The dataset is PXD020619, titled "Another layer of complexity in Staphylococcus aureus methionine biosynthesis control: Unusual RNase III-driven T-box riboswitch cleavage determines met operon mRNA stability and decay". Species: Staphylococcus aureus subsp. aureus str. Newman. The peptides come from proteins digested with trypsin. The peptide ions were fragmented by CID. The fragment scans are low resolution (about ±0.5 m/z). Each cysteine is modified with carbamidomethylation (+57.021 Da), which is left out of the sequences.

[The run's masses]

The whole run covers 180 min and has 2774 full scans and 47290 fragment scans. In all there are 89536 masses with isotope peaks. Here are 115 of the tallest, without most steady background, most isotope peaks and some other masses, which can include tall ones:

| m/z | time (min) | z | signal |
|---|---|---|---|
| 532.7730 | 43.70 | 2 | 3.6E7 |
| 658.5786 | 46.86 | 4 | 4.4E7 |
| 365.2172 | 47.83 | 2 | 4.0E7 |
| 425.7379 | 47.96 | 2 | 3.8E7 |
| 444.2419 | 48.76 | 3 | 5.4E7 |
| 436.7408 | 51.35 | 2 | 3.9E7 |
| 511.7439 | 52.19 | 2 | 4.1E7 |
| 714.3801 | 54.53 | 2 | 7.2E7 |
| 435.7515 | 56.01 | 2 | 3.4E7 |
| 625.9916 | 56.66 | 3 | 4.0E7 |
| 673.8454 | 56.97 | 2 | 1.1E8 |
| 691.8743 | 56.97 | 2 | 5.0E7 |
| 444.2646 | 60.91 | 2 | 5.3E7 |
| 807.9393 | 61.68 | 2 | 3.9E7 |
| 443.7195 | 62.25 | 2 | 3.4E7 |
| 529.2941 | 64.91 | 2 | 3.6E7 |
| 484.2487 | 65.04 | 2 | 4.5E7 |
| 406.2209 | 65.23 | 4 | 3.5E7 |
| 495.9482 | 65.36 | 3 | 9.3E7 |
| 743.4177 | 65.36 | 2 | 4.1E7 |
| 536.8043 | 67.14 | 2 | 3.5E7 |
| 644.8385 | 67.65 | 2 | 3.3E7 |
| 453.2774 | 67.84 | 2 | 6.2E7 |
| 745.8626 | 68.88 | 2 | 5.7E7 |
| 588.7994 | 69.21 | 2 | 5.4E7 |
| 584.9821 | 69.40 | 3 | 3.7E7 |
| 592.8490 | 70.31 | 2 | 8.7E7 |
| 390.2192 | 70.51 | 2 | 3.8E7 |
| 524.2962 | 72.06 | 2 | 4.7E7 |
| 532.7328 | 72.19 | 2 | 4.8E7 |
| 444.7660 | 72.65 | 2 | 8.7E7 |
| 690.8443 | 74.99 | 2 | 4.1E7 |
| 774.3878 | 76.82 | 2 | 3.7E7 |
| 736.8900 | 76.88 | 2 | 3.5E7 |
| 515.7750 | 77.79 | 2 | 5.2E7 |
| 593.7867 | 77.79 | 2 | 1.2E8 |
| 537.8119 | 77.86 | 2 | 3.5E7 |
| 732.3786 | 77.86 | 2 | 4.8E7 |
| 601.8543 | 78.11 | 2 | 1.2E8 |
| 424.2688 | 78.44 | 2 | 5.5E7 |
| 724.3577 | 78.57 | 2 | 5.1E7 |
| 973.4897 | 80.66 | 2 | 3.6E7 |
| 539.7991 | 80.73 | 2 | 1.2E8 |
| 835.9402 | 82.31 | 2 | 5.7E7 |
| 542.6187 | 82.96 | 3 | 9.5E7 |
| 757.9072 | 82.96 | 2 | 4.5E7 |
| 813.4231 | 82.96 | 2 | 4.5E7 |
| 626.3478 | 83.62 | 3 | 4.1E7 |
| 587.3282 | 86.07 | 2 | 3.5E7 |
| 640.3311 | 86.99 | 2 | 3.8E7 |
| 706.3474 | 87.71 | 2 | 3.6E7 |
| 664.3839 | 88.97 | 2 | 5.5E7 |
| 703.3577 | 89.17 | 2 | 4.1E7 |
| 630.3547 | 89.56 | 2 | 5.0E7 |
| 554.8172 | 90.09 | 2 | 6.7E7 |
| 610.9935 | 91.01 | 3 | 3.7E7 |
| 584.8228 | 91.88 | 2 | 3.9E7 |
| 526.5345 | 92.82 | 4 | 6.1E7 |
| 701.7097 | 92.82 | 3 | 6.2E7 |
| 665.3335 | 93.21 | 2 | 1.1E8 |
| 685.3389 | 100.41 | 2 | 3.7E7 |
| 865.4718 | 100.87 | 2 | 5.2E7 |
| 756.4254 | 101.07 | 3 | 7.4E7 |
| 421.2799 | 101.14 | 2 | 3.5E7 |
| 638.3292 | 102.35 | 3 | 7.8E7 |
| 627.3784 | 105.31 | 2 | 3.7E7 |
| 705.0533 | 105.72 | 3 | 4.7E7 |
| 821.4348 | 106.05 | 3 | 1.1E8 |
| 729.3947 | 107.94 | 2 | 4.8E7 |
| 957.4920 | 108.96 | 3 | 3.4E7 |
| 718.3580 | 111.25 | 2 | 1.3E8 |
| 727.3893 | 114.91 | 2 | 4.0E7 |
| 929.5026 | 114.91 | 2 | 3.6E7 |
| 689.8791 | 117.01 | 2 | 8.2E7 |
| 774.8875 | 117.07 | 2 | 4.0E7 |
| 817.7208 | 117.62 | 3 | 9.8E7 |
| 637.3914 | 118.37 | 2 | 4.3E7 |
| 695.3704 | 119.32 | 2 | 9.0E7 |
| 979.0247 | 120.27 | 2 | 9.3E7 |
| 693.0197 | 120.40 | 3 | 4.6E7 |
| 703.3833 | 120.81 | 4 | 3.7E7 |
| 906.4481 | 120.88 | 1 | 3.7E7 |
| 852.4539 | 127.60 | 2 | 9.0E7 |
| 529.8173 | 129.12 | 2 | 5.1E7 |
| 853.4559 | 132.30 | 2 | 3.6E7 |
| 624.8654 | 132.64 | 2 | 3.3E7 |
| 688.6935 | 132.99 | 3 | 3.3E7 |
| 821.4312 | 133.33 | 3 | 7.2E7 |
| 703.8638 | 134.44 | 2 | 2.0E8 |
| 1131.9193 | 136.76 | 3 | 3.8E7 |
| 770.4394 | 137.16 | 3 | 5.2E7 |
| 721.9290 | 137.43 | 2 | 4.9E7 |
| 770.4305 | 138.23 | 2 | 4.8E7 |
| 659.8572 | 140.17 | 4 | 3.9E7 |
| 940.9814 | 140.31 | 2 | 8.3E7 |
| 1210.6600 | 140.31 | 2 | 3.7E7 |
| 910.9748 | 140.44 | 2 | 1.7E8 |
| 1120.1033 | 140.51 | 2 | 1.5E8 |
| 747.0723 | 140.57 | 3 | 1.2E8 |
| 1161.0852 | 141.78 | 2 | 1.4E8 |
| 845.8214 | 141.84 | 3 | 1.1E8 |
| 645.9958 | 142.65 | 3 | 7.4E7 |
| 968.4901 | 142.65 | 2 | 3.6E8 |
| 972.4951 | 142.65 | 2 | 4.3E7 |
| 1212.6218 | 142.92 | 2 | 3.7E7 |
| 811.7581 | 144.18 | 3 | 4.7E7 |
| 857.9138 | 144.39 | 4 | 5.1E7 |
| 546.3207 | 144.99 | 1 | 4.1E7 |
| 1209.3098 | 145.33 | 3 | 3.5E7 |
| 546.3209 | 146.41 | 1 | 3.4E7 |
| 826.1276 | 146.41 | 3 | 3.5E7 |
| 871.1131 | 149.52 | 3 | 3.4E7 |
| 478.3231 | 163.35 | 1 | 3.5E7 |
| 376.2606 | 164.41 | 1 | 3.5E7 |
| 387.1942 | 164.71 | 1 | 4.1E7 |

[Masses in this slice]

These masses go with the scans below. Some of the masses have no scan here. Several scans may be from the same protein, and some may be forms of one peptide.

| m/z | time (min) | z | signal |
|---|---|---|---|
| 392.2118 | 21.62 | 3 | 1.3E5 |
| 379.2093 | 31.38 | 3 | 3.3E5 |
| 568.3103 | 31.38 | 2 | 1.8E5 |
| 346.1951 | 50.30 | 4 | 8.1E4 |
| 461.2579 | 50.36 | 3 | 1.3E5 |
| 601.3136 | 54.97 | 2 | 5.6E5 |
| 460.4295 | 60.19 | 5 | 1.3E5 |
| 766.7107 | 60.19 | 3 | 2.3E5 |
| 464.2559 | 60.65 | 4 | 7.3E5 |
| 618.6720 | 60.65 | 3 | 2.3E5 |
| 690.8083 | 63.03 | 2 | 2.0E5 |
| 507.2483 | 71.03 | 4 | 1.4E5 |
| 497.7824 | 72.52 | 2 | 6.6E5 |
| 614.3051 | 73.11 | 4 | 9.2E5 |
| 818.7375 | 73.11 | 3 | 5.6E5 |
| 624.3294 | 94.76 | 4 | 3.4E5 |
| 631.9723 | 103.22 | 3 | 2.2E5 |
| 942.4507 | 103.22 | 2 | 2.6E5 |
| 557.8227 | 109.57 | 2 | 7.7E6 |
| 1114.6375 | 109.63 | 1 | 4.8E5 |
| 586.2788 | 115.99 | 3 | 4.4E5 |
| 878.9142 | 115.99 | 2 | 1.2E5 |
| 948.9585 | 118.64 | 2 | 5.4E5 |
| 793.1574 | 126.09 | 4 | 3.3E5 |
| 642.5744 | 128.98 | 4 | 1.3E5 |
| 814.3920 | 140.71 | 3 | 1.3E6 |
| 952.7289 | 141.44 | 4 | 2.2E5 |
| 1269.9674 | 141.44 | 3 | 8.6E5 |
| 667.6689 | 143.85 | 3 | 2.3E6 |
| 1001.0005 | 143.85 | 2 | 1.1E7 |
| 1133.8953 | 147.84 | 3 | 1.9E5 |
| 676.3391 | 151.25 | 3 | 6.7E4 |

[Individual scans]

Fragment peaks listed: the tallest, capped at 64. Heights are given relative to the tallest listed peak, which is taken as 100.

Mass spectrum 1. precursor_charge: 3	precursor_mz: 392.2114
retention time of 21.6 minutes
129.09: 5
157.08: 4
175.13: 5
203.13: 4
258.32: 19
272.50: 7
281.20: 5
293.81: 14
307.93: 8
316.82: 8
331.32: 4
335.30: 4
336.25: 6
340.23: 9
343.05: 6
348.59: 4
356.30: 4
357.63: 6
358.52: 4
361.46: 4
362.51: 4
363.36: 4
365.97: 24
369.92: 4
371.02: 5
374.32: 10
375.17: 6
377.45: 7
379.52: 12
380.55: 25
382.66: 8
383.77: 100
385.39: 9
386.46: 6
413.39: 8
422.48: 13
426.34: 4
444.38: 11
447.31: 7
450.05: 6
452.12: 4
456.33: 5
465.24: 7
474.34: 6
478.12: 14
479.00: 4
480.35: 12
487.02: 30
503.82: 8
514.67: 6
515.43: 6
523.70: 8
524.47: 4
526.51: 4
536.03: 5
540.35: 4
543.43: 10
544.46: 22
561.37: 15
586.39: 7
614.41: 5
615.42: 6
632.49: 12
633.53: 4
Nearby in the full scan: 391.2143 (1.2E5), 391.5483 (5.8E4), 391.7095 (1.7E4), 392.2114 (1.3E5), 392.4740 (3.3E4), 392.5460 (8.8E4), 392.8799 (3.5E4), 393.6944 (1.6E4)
Peak labels:
ion	m/z
y3	447.31
y4	561.37
y5	632.49
y8 2+	487.02
y9 2+	544.46
b2	203.13
b3	331.32
b4	444.38
b5	543.43
b6	614.41
y5 isotope	633.53
Leading candidate: SDKIVANYHK (0.99)

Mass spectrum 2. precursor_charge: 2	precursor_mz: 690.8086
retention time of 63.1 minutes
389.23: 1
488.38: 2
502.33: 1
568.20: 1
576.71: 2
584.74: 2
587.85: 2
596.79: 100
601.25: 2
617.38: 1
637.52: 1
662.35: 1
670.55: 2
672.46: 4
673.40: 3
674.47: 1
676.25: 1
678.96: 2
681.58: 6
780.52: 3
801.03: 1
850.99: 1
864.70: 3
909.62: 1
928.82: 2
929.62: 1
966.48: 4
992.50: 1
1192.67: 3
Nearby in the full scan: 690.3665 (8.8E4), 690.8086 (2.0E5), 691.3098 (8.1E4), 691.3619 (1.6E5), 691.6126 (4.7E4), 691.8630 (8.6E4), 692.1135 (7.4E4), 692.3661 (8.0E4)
Peak labels:
ion	m/z
y5	502.33
y7	780.52
y9	966.48
y11	1192.67
y11 2+	596.79
b9	992.50
y11-H2O 2+	587.85
Leading candidate: GMPEGEYDLGGQK (0.99)

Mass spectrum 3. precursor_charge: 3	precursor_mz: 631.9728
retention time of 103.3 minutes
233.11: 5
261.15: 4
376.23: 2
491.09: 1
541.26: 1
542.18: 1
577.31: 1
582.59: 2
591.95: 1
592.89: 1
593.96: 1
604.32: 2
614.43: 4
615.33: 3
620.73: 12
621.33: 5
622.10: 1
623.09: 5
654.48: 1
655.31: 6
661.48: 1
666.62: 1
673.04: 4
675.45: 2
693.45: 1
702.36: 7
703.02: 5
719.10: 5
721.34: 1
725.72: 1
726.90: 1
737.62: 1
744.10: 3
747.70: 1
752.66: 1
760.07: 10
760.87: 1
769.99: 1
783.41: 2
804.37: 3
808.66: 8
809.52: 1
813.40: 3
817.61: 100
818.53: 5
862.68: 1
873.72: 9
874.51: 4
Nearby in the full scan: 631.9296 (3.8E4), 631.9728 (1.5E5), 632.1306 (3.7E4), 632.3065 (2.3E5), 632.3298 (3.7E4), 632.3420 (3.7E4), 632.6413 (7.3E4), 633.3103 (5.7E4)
Peak labels:
ion	m/z
y11 2+	620.73
y12 2+	702.36
y13 2+	760.07
y14 2+	817.61
y15 2+	873.72
b2	261.15
y14-H2O 2+	808.66
a2	233.11
Leading candidate: FLDDYGTFDHTALVNR[Label:13C(6)15N(4)] (0.99)

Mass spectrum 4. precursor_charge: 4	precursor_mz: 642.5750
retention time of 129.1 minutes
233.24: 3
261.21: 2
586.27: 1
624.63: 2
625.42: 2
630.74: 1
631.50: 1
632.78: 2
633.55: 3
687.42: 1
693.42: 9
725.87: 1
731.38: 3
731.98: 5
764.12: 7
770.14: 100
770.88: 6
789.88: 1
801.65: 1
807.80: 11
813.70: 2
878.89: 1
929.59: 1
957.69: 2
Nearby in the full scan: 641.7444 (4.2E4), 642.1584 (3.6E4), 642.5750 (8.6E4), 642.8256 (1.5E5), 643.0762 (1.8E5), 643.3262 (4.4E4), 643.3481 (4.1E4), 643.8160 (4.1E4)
Peak labels:
ion	m/z
y19 3+	731.38
y17-H2O 3+	632.78
a2	233.24
y18 3+ or b6-H2O	693.42
b20 3+ or y20 3+	770.14
y21 3+ or b21 3+	807.80
Leading candidate: FLDDYGTFDHTALVNRAEEILK (0.90)

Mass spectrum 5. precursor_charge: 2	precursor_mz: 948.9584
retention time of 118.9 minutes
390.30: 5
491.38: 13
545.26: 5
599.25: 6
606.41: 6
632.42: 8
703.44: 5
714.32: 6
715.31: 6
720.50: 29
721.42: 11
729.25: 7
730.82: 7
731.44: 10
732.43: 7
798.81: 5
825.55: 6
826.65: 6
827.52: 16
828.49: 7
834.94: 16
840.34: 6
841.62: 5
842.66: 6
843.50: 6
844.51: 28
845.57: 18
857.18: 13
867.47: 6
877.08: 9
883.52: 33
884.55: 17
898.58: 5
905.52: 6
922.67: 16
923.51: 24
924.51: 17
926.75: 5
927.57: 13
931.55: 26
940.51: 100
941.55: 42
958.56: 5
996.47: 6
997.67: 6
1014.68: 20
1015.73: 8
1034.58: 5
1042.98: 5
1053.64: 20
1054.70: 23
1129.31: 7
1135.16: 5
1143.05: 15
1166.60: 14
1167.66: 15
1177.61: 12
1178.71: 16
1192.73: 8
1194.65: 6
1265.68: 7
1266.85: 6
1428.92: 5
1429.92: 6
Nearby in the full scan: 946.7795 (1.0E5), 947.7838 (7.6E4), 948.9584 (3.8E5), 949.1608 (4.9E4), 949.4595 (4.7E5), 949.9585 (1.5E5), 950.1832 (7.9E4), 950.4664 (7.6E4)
Peak labels:
ion	m/z
y3	390.30
y4	491.38
y5	606.41
y6	720.50
y7	883.52
y8	940.51
y9	1053.64
y10	1166.60
y11	1265.68
y12	1428.92
b6	632.42
b7	731.44
b8	844.51
b10	1014.68
b11	1177.61
y8-NH3	923.51
b7-NH3	714.32
b8-NH3	827.52
y6 isotope	721.42
b8-NH3 isotope	828.49
b8 isotope	845.57
y7 isotope	884.55
y8-NH3 isotope	924.51
y8 isotope	941.55
b10 isotope	1015.73
y11 isotope	1266.85
y12 isotope	1429.92
Leading candidate: DNPAAYVLLGYNDTTNR (0.99)

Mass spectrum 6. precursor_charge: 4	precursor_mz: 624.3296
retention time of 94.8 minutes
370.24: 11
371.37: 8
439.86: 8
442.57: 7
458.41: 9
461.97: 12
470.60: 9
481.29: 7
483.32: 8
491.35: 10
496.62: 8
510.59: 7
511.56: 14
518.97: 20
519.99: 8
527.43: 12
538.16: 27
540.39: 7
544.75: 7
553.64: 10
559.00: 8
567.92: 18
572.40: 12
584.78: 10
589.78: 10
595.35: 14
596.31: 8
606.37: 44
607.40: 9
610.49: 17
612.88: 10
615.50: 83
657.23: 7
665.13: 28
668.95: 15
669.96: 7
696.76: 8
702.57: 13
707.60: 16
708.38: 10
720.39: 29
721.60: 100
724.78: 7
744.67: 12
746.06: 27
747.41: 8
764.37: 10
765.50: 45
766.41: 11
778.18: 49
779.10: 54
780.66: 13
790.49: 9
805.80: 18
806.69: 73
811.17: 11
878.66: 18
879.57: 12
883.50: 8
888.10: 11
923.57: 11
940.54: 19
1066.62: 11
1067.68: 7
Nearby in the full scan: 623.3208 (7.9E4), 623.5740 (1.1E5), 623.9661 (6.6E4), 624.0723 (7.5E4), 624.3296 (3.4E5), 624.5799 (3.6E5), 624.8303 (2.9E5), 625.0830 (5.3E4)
Relative to scan 5, this peptide measures about 597.39 Da heavier. The peaks in common include scan 5's y4, y5, y6, y7 and y8.
Peak labels:
ion	m/z
y4	491.35
y5	606.37
y6	720.39
y7	883.50
y8	940.54
y9 2+	527.43
b10	1066.62
b11 2+	615.50
b12 2+	665.13
b13 2+	721.60
b14 2+	778.18
b15 2+	806.69
b16 2+	888.10
y5 isotope	607.40
b10 isotope	1067.68
Leading candidate: VKEIKDNPAAYVLLGYNDTTNR (0.99)

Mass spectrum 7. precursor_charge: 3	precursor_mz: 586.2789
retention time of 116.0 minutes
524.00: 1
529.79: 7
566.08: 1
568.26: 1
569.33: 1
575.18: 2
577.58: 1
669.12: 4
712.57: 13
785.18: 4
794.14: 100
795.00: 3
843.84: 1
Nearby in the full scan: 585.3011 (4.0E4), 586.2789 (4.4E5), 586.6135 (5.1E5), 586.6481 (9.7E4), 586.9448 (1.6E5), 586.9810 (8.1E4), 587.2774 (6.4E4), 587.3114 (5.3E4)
Peak labels:
ion	m/z
y11 2+	669.12
y12 2+	712.57
y13 2+	794.14
Leading candidate: AVYSFMAMMEQIHAK (0.90)

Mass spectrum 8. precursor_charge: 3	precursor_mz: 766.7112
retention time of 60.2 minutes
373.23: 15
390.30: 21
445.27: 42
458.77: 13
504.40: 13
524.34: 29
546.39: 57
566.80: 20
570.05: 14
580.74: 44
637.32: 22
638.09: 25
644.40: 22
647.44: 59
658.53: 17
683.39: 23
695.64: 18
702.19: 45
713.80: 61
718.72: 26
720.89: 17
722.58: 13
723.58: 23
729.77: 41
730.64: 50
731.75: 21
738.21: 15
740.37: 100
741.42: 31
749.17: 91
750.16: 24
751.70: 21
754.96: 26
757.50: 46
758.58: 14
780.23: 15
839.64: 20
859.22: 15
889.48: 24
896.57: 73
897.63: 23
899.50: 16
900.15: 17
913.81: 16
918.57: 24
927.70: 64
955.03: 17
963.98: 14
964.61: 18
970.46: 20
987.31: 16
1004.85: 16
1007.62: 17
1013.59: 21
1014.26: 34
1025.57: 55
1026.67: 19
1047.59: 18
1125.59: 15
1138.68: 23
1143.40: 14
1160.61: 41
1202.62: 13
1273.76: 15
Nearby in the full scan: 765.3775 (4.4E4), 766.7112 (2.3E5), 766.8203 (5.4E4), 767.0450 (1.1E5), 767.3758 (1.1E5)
Peak labels:
ion	m/z
y4	445.27
y6	683.39
y7	740.37
y9	896.57
y10	1025.57
y11	1138.68
y11 2+	570.05
y14 2+	749.17
y17 2+	963.98
y18 2+	1013.59
b8 2+	458.77
b9	1047.59
b9 2+	524.34
b10	1160.61
b10 2+	580.74
b11	1273.76
b11 2+	637.32
b12 2+	702.19
b13 2+	730.64
b14 2+	780.23
b16 2+	859.22
b17 2+	927.70
y10-H2O 2+	504.40
b17-H2O 2+	918.57
y16 2+ or b8-NH3	899.50
y7 isotope	741.42
y9 isotope	897.63
y10 isotope	1026.67
Leading candidate: SGKVEHYDMIIEGVGTHPNSK (0.99)

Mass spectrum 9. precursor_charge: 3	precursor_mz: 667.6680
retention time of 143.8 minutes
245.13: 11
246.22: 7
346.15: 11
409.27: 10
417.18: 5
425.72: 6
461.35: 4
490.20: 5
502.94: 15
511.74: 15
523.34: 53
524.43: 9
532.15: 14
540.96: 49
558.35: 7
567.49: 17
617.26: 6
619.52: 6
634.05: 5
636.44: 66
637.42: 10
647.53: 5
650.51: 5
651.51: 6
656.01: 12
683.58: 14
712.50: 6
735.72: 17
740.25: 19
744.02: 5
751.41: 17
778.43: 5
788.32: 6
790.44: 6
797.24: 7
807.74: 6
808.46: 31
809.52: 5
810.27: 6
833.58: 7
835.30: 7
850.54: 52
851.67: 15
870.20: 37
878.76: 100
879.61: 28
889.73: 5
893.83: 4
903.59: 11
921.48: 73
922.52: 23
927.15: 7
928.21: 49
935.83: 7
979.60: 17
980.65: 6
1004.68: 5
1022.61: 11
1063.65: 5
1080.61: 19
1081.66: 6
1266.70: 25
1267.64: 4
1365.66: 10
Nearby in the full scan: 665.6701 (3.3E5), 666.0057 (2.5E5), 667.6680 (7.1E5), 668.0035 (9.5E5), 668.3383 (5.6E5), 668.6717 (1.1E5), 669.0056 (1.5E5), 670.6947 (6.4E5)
Peak labels:
ion	m/z
y3	409.27
y5	636.44
y7	850.54
y7 2+	425.72
y8	979.60
y8 2+	490.20
y9	1080.61
y9 2+	540.96
y16 2+	935.83
b2	245.13
b6	751.41
b7	808.46
b8	921.48
b8 2+	461.35
b9	1022.61
b9 2+	511.74
b11	1266.70
b11 2+	634.05
b12	1365.66
b12 2+	683.58
b15 2+	878.76
b16 2+	928.21
y7-NH3	833.58
y9-NH3	1063.65
b7-H2O	790.44
b8-H2O	903.59
b9-H2O 2+	502.94
b10-H2O 2+	567.49
y4 or b4	523.34
y13 2+ or b13 2+	740.25
y5 isotope	637.42
b7 isotope	809.52
y7 isotope	851.67
b8 isotope	922.52
y8 isotope	980.65
y9 isotope	1081.66
b11 isotope	1267.64
Leading candidate: MLYDDLGITEDVLNYVK (0.99)

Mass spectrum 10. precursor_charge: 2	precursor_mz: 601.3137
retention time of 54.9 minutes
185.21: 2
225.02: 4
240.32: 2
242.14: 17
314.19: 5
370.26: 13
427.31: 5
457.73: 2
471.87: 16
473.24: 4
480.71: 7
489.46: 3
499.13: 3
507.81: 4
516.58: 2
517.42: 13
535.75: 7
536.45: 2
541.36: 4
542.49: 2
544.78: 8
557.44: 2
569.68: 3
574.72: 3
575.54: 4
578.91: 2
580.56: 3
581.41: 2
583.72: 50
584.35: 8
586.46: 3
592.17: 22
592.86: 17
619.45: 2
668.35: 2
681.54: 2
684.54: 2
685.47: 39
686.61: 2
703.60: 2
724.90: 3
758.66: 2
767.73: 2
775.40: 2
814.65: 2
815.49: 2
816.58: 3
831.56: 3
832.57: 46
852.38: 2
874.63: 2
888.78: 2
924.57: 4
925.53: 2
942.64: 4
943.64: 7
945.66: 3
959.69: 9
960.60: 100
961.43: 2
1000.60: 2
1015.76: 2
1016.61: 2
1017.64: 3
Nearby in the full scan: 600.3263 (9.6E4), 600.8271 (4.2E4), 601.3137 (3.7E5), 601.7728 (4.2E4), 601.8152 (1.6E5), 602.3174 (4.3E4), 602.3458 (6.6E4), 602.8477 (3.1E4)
Peak labels:
ion	m/z
y1	185.21
y2	314.19
y3	427.31
y4	541.36
y6	685.47
y7	832.57
y8	960.60
y9 2+	544.78
b2	242.14
b3	370.26
b4	517.42
b7	775.40
b9	1017.64
y6-NH3	668.35
y7-NH3	815.49
y8-H2O	942.64
y8-H2O 2+	471.87
b5-H2O	586.46
b9-NH3	1000.60
a4	489.46
precursor-H2O 2+	592.17
y4 isotope	542.49
y6 isotope	686.61
y8 isotope	961.43
Leading candidate: LQQFSGNLER[Label:13C(6)15N(4)] (0.99)

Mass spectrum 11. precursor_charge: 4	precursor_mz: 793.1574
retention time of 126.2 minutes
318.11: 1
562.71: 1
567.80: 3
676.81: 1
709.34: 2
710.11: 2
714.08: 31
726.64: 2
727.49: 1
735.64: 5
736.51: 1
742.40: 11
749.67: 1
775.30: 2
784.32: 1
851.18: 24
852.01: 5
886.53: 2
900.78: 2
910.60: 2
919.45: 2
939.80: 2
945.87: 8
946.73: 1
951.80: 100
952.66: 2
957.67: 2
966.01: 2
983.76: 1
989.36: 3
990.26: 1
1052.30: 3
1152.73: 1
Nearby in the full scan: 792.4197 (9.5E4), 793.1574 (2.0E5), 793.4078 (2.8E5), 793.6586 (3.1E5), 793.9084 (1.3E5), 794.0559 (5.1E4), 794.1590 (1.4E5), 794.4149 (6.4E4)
Peak labels:
ion	m/z
y15 2+	851.18
y15 3+	567.80
y24 3+	919.45
y25 3+	951.80
y26 3+	989.36
b13 2+	735.64
y25-H2O 3+ or y25-NH3 3+	945.87
Leading candidate: GFIPVNDK[Label:13C(6)15N(2)]FETNVPNIYAIGDIATSHYR[Label:13C(6)15N(4)] (0.90)

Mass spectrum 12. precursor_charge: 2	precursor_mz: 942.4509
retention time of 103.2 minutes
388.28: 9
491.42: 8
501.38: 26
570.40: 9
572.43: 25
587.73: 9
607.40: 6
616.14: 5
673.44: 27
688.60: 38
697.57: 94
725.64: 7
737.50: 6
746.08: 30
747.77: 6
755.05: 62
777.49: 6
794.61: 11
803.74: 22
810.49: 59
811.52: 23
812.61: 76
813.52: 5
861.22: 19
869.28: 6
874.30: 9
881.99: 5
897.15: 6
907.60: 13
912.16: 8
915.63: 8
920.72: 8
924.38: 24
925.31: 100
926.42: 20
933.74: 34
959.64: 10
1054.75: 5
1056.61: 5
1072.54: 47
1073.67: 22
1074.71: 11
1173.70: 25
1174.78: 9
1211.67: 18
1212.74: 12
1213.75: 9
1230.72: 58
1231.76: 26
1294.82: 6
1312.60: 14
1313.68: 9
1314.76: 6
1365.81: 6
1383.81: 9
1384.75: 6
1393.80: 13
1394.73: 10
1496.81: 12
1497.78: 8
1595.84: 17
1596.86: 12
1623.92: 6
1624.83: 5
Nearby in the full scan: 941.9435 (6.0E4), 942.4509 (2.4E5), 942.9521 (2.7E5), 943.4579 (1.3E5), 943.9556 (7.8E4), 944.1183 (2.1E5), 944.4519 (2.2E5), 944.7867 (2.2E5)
Relative to scan 3, the neutral mass is about 10.01 Da lighter. Moved by the same mass, divided by the ion's charge: scan 3's y11 2+ to 616.14, y12 2+ to 697.57, y13 2+ to 755.05, y14 2+ to 812.61.
Peak labels:
ion	m/z
y3	388.28
y4	501.38
y5	572.43
y6	673.44
y7	810.49
y9	1072.54
y10	1173.70
y11	1230.72
y11 2+	616.14
y12	1393.80
y12 2+	697.57
y13 2+	755.05
y14	1623.92
y14 2+	812.61
y15 2+	869.28
b4	491.42
b10	1211.67
b11	1312.60
b13	1496.81
b14	1595.84
y8-H2O	907.60
y9-H2O	1054.75
y12-H2O 2+	688.60
y13-H2O 2+	746.08
b9-H2O	1056.61
precursor-H2O 2+	933.74
y7 isotope	811.52
y9 isotope	1073.67
y10 isotope	1174.78
b10 isotope	1212.74
y11 isotope	1231.76
b11 isotope	1313.68
y12 isotope	1394.73
b13 isotope	1497.78
b14 isotope	1596.86
y14 isotope	1624.83
Leading candidate: FLDDYGTFDHTALVNR (0.99)

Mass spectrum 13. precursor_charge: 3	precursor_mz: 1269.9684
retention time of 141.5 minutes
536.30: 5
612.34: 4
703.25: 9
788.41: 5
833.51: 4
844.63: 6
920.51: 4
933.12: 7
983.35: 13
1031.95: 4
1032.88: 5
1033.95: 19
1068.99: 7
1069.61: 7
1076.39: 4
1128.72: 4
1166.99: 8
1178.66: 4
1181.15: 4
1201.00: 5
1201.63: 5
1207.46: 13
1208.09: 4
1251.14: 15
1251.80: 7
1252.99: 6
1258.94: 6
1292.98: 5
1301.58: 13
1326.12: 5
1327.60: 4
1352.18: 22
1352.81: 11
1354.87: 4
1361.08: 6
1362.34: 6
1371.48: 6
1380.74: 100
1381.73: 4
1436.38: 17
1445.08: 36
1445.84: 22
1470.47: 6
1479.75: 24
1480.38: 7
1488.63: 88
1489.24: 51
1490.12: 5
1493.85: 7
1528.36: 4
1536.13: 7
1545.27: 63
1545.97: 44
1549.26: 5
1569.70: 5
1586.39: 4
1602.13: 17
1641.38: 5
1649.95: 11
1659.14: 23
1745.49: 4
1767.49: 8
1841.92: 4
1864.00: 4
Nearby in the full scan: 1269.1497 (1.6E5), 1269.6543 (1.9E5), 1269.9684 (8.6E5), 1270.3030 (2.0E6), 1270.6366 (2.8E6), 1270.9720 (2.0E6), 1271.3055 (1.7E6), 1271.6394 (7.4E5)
Peak labels:
ion	m/z
y8	844.63
y17	1864.00
y18 2+	983.35
y19 2+	1033.95
y20 2+	1068.99
y24 2+	1301.58
y25 2+	1352.18
y27 2+	1445.08
y28 2+	1488.63
y29 2+	1545.27
b7	833.51
b8	920.51
b6-NH3	703.25
b11 or y22 2+	1207.46
Leading candidate: YLSENLLSEGTTSYLATTMTQSTDKIDNALTNIAK (0.90)

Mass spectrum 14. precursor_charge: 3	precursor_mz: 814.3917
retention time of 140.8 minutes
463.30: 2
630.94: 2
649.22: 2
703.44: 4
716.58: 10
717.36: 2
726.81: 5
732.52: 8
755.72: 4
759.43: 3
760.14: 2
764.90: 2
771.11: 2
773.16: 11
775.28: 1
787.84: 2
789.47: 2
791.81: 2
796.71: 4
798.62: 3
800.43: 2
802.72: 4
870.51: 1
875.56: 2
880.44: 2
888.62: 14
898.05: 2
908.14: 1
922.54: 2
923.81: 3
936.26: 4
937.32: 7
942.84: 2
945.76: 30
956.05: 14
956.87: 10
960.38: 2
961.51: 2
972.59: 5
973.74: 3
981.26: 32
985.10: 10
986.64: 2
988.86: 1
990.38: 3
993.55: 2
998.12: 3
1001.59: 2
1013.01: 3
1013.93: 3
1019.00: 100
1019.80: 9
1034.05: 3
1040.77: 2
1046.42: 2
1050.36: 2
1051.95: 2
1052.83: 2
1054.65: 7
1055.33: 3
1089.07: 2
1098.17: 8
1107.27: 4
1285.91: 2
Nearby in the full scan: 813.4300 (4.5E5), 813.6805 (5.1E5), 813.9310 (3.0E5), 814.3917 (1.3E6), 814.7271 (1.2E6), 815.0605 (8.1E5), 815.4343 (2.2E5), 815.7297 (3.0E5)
Peak labels:
ion	m/z
y12 2+	716.58
y13 2+	773.16
y15 2+	888.62
y16 2+	945.76
y17 2+	981.26
y19 2+	1098.17
b10	1107.27
b6-NH3	649.22
Leading candidate: DMSFANCALPYVIGEVVEDRR (0.90)

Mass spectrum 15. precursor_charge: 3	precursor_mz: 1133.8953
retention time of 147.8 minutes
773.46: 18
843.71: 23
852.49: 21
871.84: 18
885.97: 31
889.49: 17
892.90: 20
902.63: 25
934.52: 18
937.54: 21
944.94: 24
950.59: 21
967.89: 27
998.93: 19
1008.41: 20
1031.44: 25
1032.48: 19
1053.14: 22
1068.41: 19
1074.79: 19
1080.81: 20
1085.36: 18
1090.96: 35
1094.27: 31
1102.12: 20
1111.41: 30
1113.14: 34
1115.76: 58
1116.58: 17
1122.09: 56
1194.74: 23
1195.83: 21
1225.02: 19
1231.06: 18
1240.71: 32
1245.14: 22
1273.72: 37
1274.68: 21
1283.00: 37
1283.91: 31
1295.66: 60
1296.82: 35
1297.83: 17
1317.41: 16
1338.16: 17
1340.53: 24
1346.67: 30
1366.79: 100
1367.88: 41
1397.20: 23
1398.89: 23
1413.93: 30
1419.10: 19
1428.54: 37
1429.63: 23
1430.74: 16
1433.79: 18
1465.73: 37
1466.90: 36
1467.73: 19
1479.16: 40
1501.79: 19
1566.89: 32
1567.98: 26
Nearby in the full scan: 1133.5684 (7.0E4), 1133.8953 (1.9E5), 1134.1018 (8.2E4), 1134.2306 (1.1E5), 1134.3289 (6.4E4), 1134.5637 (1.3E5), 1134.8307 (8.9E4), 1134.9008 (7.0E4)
Peak labels:
ion	m/z
y7	773.46
y8	902.63
y9	1031.44
y10	1194.74
y11	1295.66
y12	1366.79
y13	1465.73
y14	1566.89
y15 2+	852.49
y17 2+	937.54
y20 2+	1111.41
y23 2+	1283.00
y24 2+	1346.67
y25 2+	1428.54
y26 2+	1479.16
y29 3+	1090.96
b8	950.59
b17 2+	967.89
b25 2+	1398.89
b11-H2O or y23-H2O 2+	1273.72
y9 isotope	1032.48
y10 isotope	1195.83
y11 isotope	1296.82
y12 isotope	1367.88
y13 isotope	1466.90
y14 isotope	1567.98
Leading candidate: EALETYKDDIIFSIGHTVATYEEAVEAVER picked at isotope +1 (0.99)

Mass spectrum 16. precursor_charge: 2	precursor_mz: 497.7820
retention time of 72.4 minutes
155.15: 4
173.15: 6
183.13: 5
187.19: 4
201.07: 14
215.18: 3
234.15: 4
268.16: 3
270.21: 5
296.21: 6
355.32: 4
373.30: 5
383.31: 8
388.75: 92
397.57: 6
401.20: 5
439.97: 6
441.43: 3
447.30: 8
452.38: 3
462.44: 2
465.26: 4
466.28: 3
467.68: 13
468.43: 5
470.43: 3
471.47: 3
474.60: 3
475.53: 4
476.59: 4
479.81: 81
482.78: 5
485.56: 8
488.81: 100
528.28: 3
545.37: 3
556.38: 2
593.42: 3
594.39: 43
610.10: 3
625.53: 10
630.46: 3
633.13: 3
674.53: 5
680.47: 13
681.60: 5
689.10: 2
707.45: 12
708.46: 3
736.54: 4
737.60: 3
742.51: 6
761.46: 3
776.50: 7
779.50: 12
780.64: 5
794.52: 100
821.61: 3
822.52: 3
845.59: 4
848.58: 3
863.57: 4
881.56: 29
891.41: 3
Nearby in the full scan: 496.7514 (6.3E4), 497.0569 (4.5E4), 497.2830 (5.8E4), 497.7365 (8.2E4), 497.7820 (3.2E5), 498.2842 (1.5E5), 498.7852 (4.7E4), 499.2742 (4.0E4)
Peak labels:
ion	m/z
y2	234.15
y4	447.30
y5	594.39
y6	707.45
y7	794.52
y8	881.56
b2	201.07
b4	401.20
b7	761.46
b8	848.58
y7-H2O	776.50
y7-H2O 2+	388.75
y8-H2O	863.57
b2-H2O	183.13
b3-H2O	270.21
b4-H2O	383.31
a2	173.15
a4	373.30
precursor-H2O 2+	488.81
y6 isotope	708.46
Leading candidate: ISSLFNVSK (0.99)

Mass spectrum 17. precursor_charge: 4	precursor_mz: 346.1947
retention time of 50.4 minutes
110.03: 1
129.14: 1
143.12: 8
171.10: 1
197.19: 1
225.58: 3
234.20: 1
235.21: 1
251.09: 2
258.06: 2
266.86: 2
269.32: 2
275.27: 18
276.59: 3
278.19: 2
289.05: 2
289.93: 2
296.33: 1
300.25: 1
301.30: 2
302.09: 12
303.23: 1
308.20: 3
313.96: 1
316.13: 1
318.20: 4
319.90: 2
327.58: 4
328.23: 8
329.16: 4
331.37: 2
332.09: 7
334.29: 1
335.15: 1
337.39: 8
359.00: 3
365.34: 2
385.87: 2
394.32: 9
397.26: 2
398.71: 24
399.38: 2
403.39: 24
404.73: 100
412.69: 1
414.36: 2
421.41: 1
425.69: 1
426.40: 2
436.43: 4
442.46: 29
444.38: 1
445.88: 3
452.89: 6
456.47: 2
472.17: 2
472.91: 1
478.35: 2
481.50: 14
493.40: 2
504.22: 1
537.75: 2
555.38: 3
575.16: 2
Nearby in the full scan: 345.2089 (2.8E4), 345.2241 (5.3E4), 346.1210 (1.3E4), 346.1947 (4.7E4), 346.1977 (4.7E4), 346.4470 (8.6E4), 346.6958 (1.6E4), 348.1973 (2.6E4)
Peak labels:
ion	m/z
y5	555.38
y7 2+	403.39
y8 2+	452.89
y9 2+	481.50
y10 2+	537.75
y11 3+	404.73
y12 3+	442.46
b3	308.20
b5	478.35
b10 2+	493.40
y7-H2O 2+	394.32
y11-H2O 3+	398.71
a2	143.12
Leading candidate: GIHIGVLHGTYSK (0.99)

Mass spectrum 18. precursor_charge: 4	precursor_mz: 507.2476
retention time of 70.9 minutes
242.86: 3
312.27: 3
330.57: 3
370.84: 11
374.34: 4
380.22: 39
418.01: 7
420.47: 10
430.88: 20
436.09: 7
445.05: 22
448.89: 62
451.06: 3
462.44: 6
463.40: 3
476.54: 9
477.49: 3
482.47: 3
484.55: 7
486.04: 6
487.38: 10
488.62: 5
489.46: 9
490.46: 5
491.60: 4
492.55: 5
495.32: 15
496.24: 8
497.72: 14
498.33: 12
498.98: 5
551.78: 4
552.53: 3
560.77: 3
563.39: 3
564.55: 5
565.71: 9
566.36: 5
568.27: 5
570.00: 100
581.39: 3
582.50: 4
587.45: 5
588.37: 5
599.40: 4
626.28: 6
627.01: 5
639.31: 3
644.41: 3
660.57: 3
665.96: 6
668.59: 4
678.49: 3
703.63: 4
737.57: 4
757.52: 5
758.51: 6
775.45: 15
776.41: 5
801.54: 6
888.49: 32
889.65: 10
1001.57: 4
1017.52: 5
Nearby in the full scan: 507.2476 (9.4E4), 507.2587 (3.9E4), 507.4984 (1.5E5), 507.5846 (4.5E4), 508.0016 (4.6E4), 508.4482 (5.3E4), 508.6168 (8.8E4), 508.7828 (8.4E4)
Compared with scan 8, this peptide measures about 272.15 Da lighter. Recurring here: that scan's y11 2+. Shifted by that mass, divided by the ion's charge: that scan's b9 to 775.45 (b6 here), b10 to 888.49 (b7 here), b11 to 1001.57 (b8 here), b12 2+ to 565.71 (b9 2+ here).
Peak labels:
ion	m/z
y5	582.50
y7 2+	370.84
y8 2+	420.47
y9 2+	448.89
y11 2+	570.00
y11 3+	380.22
b5	644.41
b6	775.45
b7	888.49
b8	1001.57
b9 2+	565.71
b7 2+ or y4	445.05
b6 isotope	776.41
b7 isotope	889.65
Leading candidate: VEHYDMIIEGVGTHPNSK (0.99)

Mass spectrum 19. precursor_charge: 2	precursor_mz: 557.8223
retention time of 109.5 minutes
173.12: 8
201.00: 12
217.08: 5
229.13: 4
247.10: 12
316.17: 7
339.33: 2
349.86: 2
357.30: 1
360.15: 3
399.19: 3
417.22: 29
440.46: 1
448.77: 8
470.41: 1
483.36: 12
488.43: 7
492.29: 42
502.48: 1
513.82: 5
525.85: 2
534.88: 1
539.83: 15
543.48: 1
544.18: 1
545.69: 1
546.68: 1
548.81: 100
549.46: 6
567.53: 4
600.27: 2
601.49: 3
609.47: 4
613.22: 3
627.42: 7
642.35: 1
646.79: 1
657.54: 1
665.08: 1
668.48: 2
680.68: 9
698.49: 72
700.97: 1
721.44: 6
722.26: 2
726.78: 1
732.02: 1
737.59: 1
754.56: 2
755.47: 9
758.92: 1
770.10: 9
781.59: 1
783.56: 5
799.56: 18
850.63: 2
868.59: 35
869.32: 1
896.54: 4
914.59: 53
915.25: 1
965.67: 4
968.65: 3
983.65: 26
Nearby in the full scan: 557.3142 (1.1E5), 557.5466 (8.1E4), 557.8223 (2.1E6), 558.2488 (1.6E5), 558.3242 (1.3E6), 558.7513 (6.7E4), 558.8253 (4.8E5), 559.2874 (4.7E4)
Peak labels:
ion	m/z
y2	247.10
y3	360.15
y4	488.43
y5	601.49
y6	698.49
y7	799.56
y8	914.59
b2	201.00
b3	316.17
b4	417.22
b6	627.42
b7	755.47
b8	868.59
b9	983.65
b9 2+	492.29
y2-H2O	229.13
y8-H2O	896.54
y8-H2O 2+	448.77
b4-H2O	399.19
b6-H2O	609.47
b8-H2O	850.63
b9-H2O	965.67
b9-H2O 2+	483.36
a2	173.12
precursor-H2O 2+	548.81
Leading candidate: SLDTPIKIDL (0.99)

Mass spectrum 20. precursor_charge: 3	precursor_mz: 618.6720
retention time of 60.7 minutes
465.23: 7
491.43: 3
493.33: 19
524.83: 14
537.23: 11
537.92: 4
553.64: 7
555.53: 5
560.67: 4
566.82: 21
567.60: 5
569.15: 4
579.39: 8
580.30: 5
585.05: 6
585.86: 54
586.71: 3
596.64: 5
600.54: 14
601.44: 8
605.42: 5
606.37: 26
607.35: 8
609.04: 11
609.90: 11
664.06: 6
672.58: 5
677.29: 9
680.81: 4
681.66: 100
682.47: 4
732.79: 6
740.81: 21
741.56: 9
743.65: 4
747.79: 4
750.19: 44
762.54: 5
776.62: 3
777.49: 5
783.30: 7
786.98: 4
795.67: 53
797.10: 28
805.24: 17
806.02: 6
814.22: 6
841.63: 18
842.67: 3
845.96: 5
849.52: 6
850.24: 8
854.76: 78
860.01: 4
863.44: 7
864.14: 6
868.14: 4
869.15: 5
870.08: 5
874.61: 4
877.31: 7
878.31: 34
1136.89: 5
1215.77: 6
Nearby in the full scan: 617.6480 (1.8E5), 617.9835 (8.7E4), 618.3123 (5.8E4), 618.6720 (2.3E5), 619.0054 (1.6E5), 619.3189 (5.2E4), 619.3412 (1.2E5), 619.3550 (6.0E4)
Peak labels:
ion	m/z
y7	874.61
y11 2+	681.66
y12 2+	750.19
y14 2+	849.52
y14 3+	566.82
y15 2+	878.31
y15 3+	585.86
b5	493.33
b14 2+	797.10
b15 2+	854.76
b13 2+ or y12-H2O 2+	740.81
y13-H2O 2+ or y13-NH3 2+	805.24
Leading candidate: VGAQHPQYVVRPFIDK (0.99)

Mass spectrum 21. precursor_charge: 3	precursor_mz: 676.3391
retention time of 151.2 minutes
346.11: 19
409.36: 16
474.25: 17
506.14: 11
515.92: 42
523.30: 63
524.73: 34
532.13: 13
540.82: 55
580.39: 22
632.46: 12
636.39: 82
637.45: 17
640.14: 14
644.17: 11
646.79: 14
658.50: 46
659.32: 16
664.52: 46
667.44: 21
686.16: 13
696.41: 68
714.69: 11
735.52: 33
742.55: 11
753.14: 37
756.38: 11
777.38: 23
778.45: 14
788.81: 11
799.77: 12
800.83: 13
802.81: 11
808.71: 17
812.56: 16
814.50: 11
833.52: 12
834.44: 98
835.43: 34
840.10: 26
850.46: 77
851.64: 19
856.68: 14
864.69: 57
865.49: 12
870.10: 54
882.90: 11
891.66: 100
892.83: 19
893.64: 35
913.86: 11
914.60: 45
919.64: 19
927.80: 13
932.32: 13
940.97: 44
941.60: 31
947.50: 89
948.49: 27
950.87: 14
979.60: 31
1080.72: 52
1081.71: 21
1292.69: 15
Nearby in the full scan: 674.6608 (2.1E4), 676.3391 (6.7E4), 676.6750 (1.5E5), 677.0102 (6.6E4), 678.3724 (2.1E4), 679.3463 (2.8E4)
Peak labels: -
Leading candidate: no peptide assigned

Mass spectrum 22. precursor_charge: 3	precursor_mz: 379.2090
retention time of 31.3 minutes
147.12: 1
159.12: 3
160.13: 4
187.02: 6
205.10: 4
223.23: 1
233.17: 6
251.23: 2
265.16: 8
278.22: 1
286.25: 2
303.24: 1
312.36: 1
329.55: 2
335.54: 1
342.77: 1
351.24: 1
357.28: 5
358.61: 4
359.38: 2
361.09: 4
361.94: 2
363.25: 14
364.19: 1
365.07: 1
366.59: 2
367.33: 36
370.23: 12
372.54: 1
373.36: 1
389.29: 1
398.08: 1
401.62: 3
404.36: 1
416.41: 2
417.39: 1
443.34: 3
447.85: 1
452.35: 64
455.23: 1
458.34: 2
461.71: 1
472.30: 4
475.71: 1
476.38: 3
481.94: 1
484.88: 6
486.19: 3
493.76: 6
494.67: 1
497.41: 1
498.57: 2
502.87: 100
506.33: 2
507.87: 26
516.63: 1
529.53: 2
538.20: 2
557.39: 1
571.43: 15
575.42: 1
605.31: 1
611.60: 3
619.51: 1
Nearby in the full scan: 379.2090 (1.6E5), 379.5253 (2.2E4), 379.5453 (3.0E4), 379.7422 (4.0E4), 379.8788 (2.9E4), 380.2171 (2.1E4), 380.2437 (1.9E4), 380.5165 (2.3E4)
Peak labels:
ion	m/z
y3	416.41
y4 2+	265.16
y8 2+	452.35
y9 2+	502.87
b2	233.17
a2	205.10
Leading candidate: MTTSGEIIRK (0.99)

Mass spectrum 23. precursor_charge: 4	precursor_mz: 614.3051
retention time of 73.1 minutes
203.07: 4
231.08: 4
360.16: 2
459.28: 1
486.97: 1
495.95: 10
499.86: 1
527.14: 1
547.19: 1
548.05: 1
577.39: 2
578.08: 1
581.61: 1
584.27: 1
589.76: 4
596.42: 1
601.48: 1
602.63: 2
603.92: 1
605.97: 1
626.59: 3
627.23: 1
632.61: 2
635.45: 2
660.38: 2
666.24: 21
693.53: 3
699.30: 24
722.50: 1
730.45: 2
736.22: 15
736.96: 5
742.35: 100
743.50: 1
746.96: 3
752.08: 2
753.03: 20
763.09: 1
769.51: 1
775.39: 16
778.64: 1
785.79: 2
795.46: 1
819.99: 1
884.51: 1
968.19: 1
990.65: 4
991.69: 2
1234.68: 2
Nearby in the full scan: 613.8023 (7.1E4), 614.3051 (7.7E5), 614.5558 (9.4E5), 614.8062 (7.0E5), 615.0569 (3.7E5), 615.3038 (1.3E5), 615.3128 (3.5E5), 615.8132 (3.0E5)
Peak labels:
ion	m/z
y5	635.45
y9	990.65
y9 2+	495.95
y16 3+	589.76
y17 3+	632.61
y18 3+	666.24
y19 3+	699.30
y20 3+	742.35
y21 3+	775.39
b2	231.08
y20-H2O 3+	736.22
a2	203.07
y9 isotope	991.69
Leading candidate: MVEVTQGAHANYYPGNSPLHLR (0.99)

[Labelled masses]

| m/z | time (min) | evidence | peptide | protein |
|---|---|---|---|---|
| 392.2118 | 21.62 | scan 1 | SDKIVANYHK | nrdF |
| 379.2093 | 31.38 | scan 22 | MTTSGEIIRK | nrdF |
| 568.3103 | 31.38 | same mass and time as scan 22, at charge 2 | MTTSGEIIRK | nrdF |
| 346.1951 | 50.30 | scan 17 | GIHIGVLHGTYSK | Uncharacterized protein (A0A0H3K974) |
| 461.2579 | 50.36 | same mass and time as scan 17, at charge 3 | GIHIGVLHGTYSK | Uncharacterized protein (A0A0H3K974) |
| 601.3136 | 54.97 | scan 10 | LQQFSGNLER[Label:13C(6)15N(4)] | hslV |
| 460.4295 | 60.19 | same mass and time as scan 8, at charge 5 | SGKVEHYDMIIEGVGTHPNSK | cdr |
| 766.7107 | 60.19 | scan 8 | SGKVEHYDMIIEGVGTHPNSK | cdr |
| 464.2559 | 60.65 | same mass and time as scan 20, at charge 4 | VGAQHPQYVVRPFIDK | nagA |
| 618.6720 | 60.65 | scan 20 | VGAQHPQYVVRPFIDK | nagA |
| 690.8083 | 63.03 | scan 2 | GMPEGEYDLGGQK | nagA |
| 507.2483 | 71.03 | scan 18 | VEHYDMIIEGVGTHPNSK | cdr |
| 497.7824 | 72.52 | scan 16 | ISSLFNVSK | Phage repressor (A0A0H3K9C9) |
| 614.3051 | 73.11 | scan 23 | MVEVTQGAHANYYPGNSPLHLR | cdr |
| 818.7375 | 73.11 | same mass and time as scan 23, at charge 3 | MVEVTQGAHANYYPGNSPLHLR | cdr |
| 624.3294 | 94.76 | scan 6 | VKEIKDNPAAYVLLGYNDTTNR | Pyridoxamine 5'-phosphate oxidase N-terminal domain-containing protein (A0A0H3KET0) |
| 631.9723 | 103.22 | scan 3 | FLDDYGTFDHTALVNR[Label:13C(6)15N(4)] | Uncharacterized protein (A0A0H3K974) |
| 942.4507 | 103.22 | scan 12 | FLDDYGTFDHTALVNR | Uncharacterized protein (A0A0H3K974) |
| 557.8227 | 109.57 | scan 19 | SLDTPIKIDL | Pyridoxamine 5'-phosphate oxidase N-terminal domain-containing protein (A0A0H3KET0) |
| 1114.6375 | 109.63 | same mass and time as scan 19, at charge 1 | SLDTPIKIDL | Pyridoxamine 5'-phosphate oxidase N-terminal domain-containing protein (A0A0H3KET0) |
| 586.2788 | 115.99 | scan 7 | AVYSFMAMMEQIHAK | nrdF |
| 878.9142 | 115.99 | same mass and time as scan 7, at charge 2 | AVYSFMAMMEQIHAK | nrdF |
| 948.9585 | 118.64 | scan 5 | DNPAAYVLLGYNDTTNR | Pyridoxamine 5'-phosphate oxidase N-terminal domain-containing protein (A0A0H3KET0) |
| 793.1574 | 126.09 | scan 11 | GFIPVNDK[Label:13C(6)15N(2)]FETNVPNIYAIGDIATSHYR[Label:13C(6)15N(4)] | cdr |
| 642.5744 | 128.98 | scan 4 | FLDDYGTFDHTALVNRAEEILK | Uncharacterized protein (A0A0H3K974) |
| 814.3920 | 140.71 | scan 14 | DMSFANCALPYVIGEVVEDRR | cdr |
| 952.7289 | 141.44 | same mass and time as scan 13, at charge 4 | YLSENLLSEGTTSYLATTMTQSTDKIDNALTNIAK | nagA |
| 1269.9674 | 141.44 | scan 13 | YLSENLLSEGTTSYLATTMTQSTDKIDNALTNIAK | nagA |
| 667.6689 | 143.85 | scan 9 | MLYDDLGITEDVLNYVK | nrdF |
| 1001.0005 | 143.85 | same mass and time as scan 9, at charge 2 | MLYDDLGITEDVLNYVK | nrdF |
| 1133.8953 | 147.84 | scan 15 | EALETYKDDIIFSIGHTVATYEEAVEAVER picked at isotope +1 | nagA |
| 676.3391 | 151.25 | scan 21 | no label | - |

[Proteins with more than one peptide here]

- Scans 1, 7, 9 and 22: 4 peptides of ribonucleoside-diphosphate reductase (nrdF, A0A0H3K6R4). These scans cover residues 83-97, 130-139, 181-190 and 242-258 of its 323 residues.
- Scans 2, 13, 15 and 20: 4 peptides of N-acetylglucosamine-6-phosphate deacetylase (nagA, A0A0H3K7G5). These scans cover residues 87-121, 149-164, 190-219 and 290-302 of its 393 residues.
- Scans 3, 4, 12 and 17: 3 peptides of Uncharacterized protein (NWMN_1736, A0A0H3K974). These scans cover residues 157-169 and 367-388 of its 398 residues.
- Scans 5, 6 and 19: 3 peptides of Pyridoxamine 5'-phosphate oxidase N-terminal domain-containing protein (NWMN_2282, A0A0H3KET0). These scans cover residues 55-76 and 131-140 of its 140 residues.
- Scans 8, 11, 14, 18 and 23: 5 peptides of Coenzyme A disulfide reductase (cdr, A6QFI1). These scans cover residues 37-57, 224-244, 257-284 and 350-371 of its 438 residues.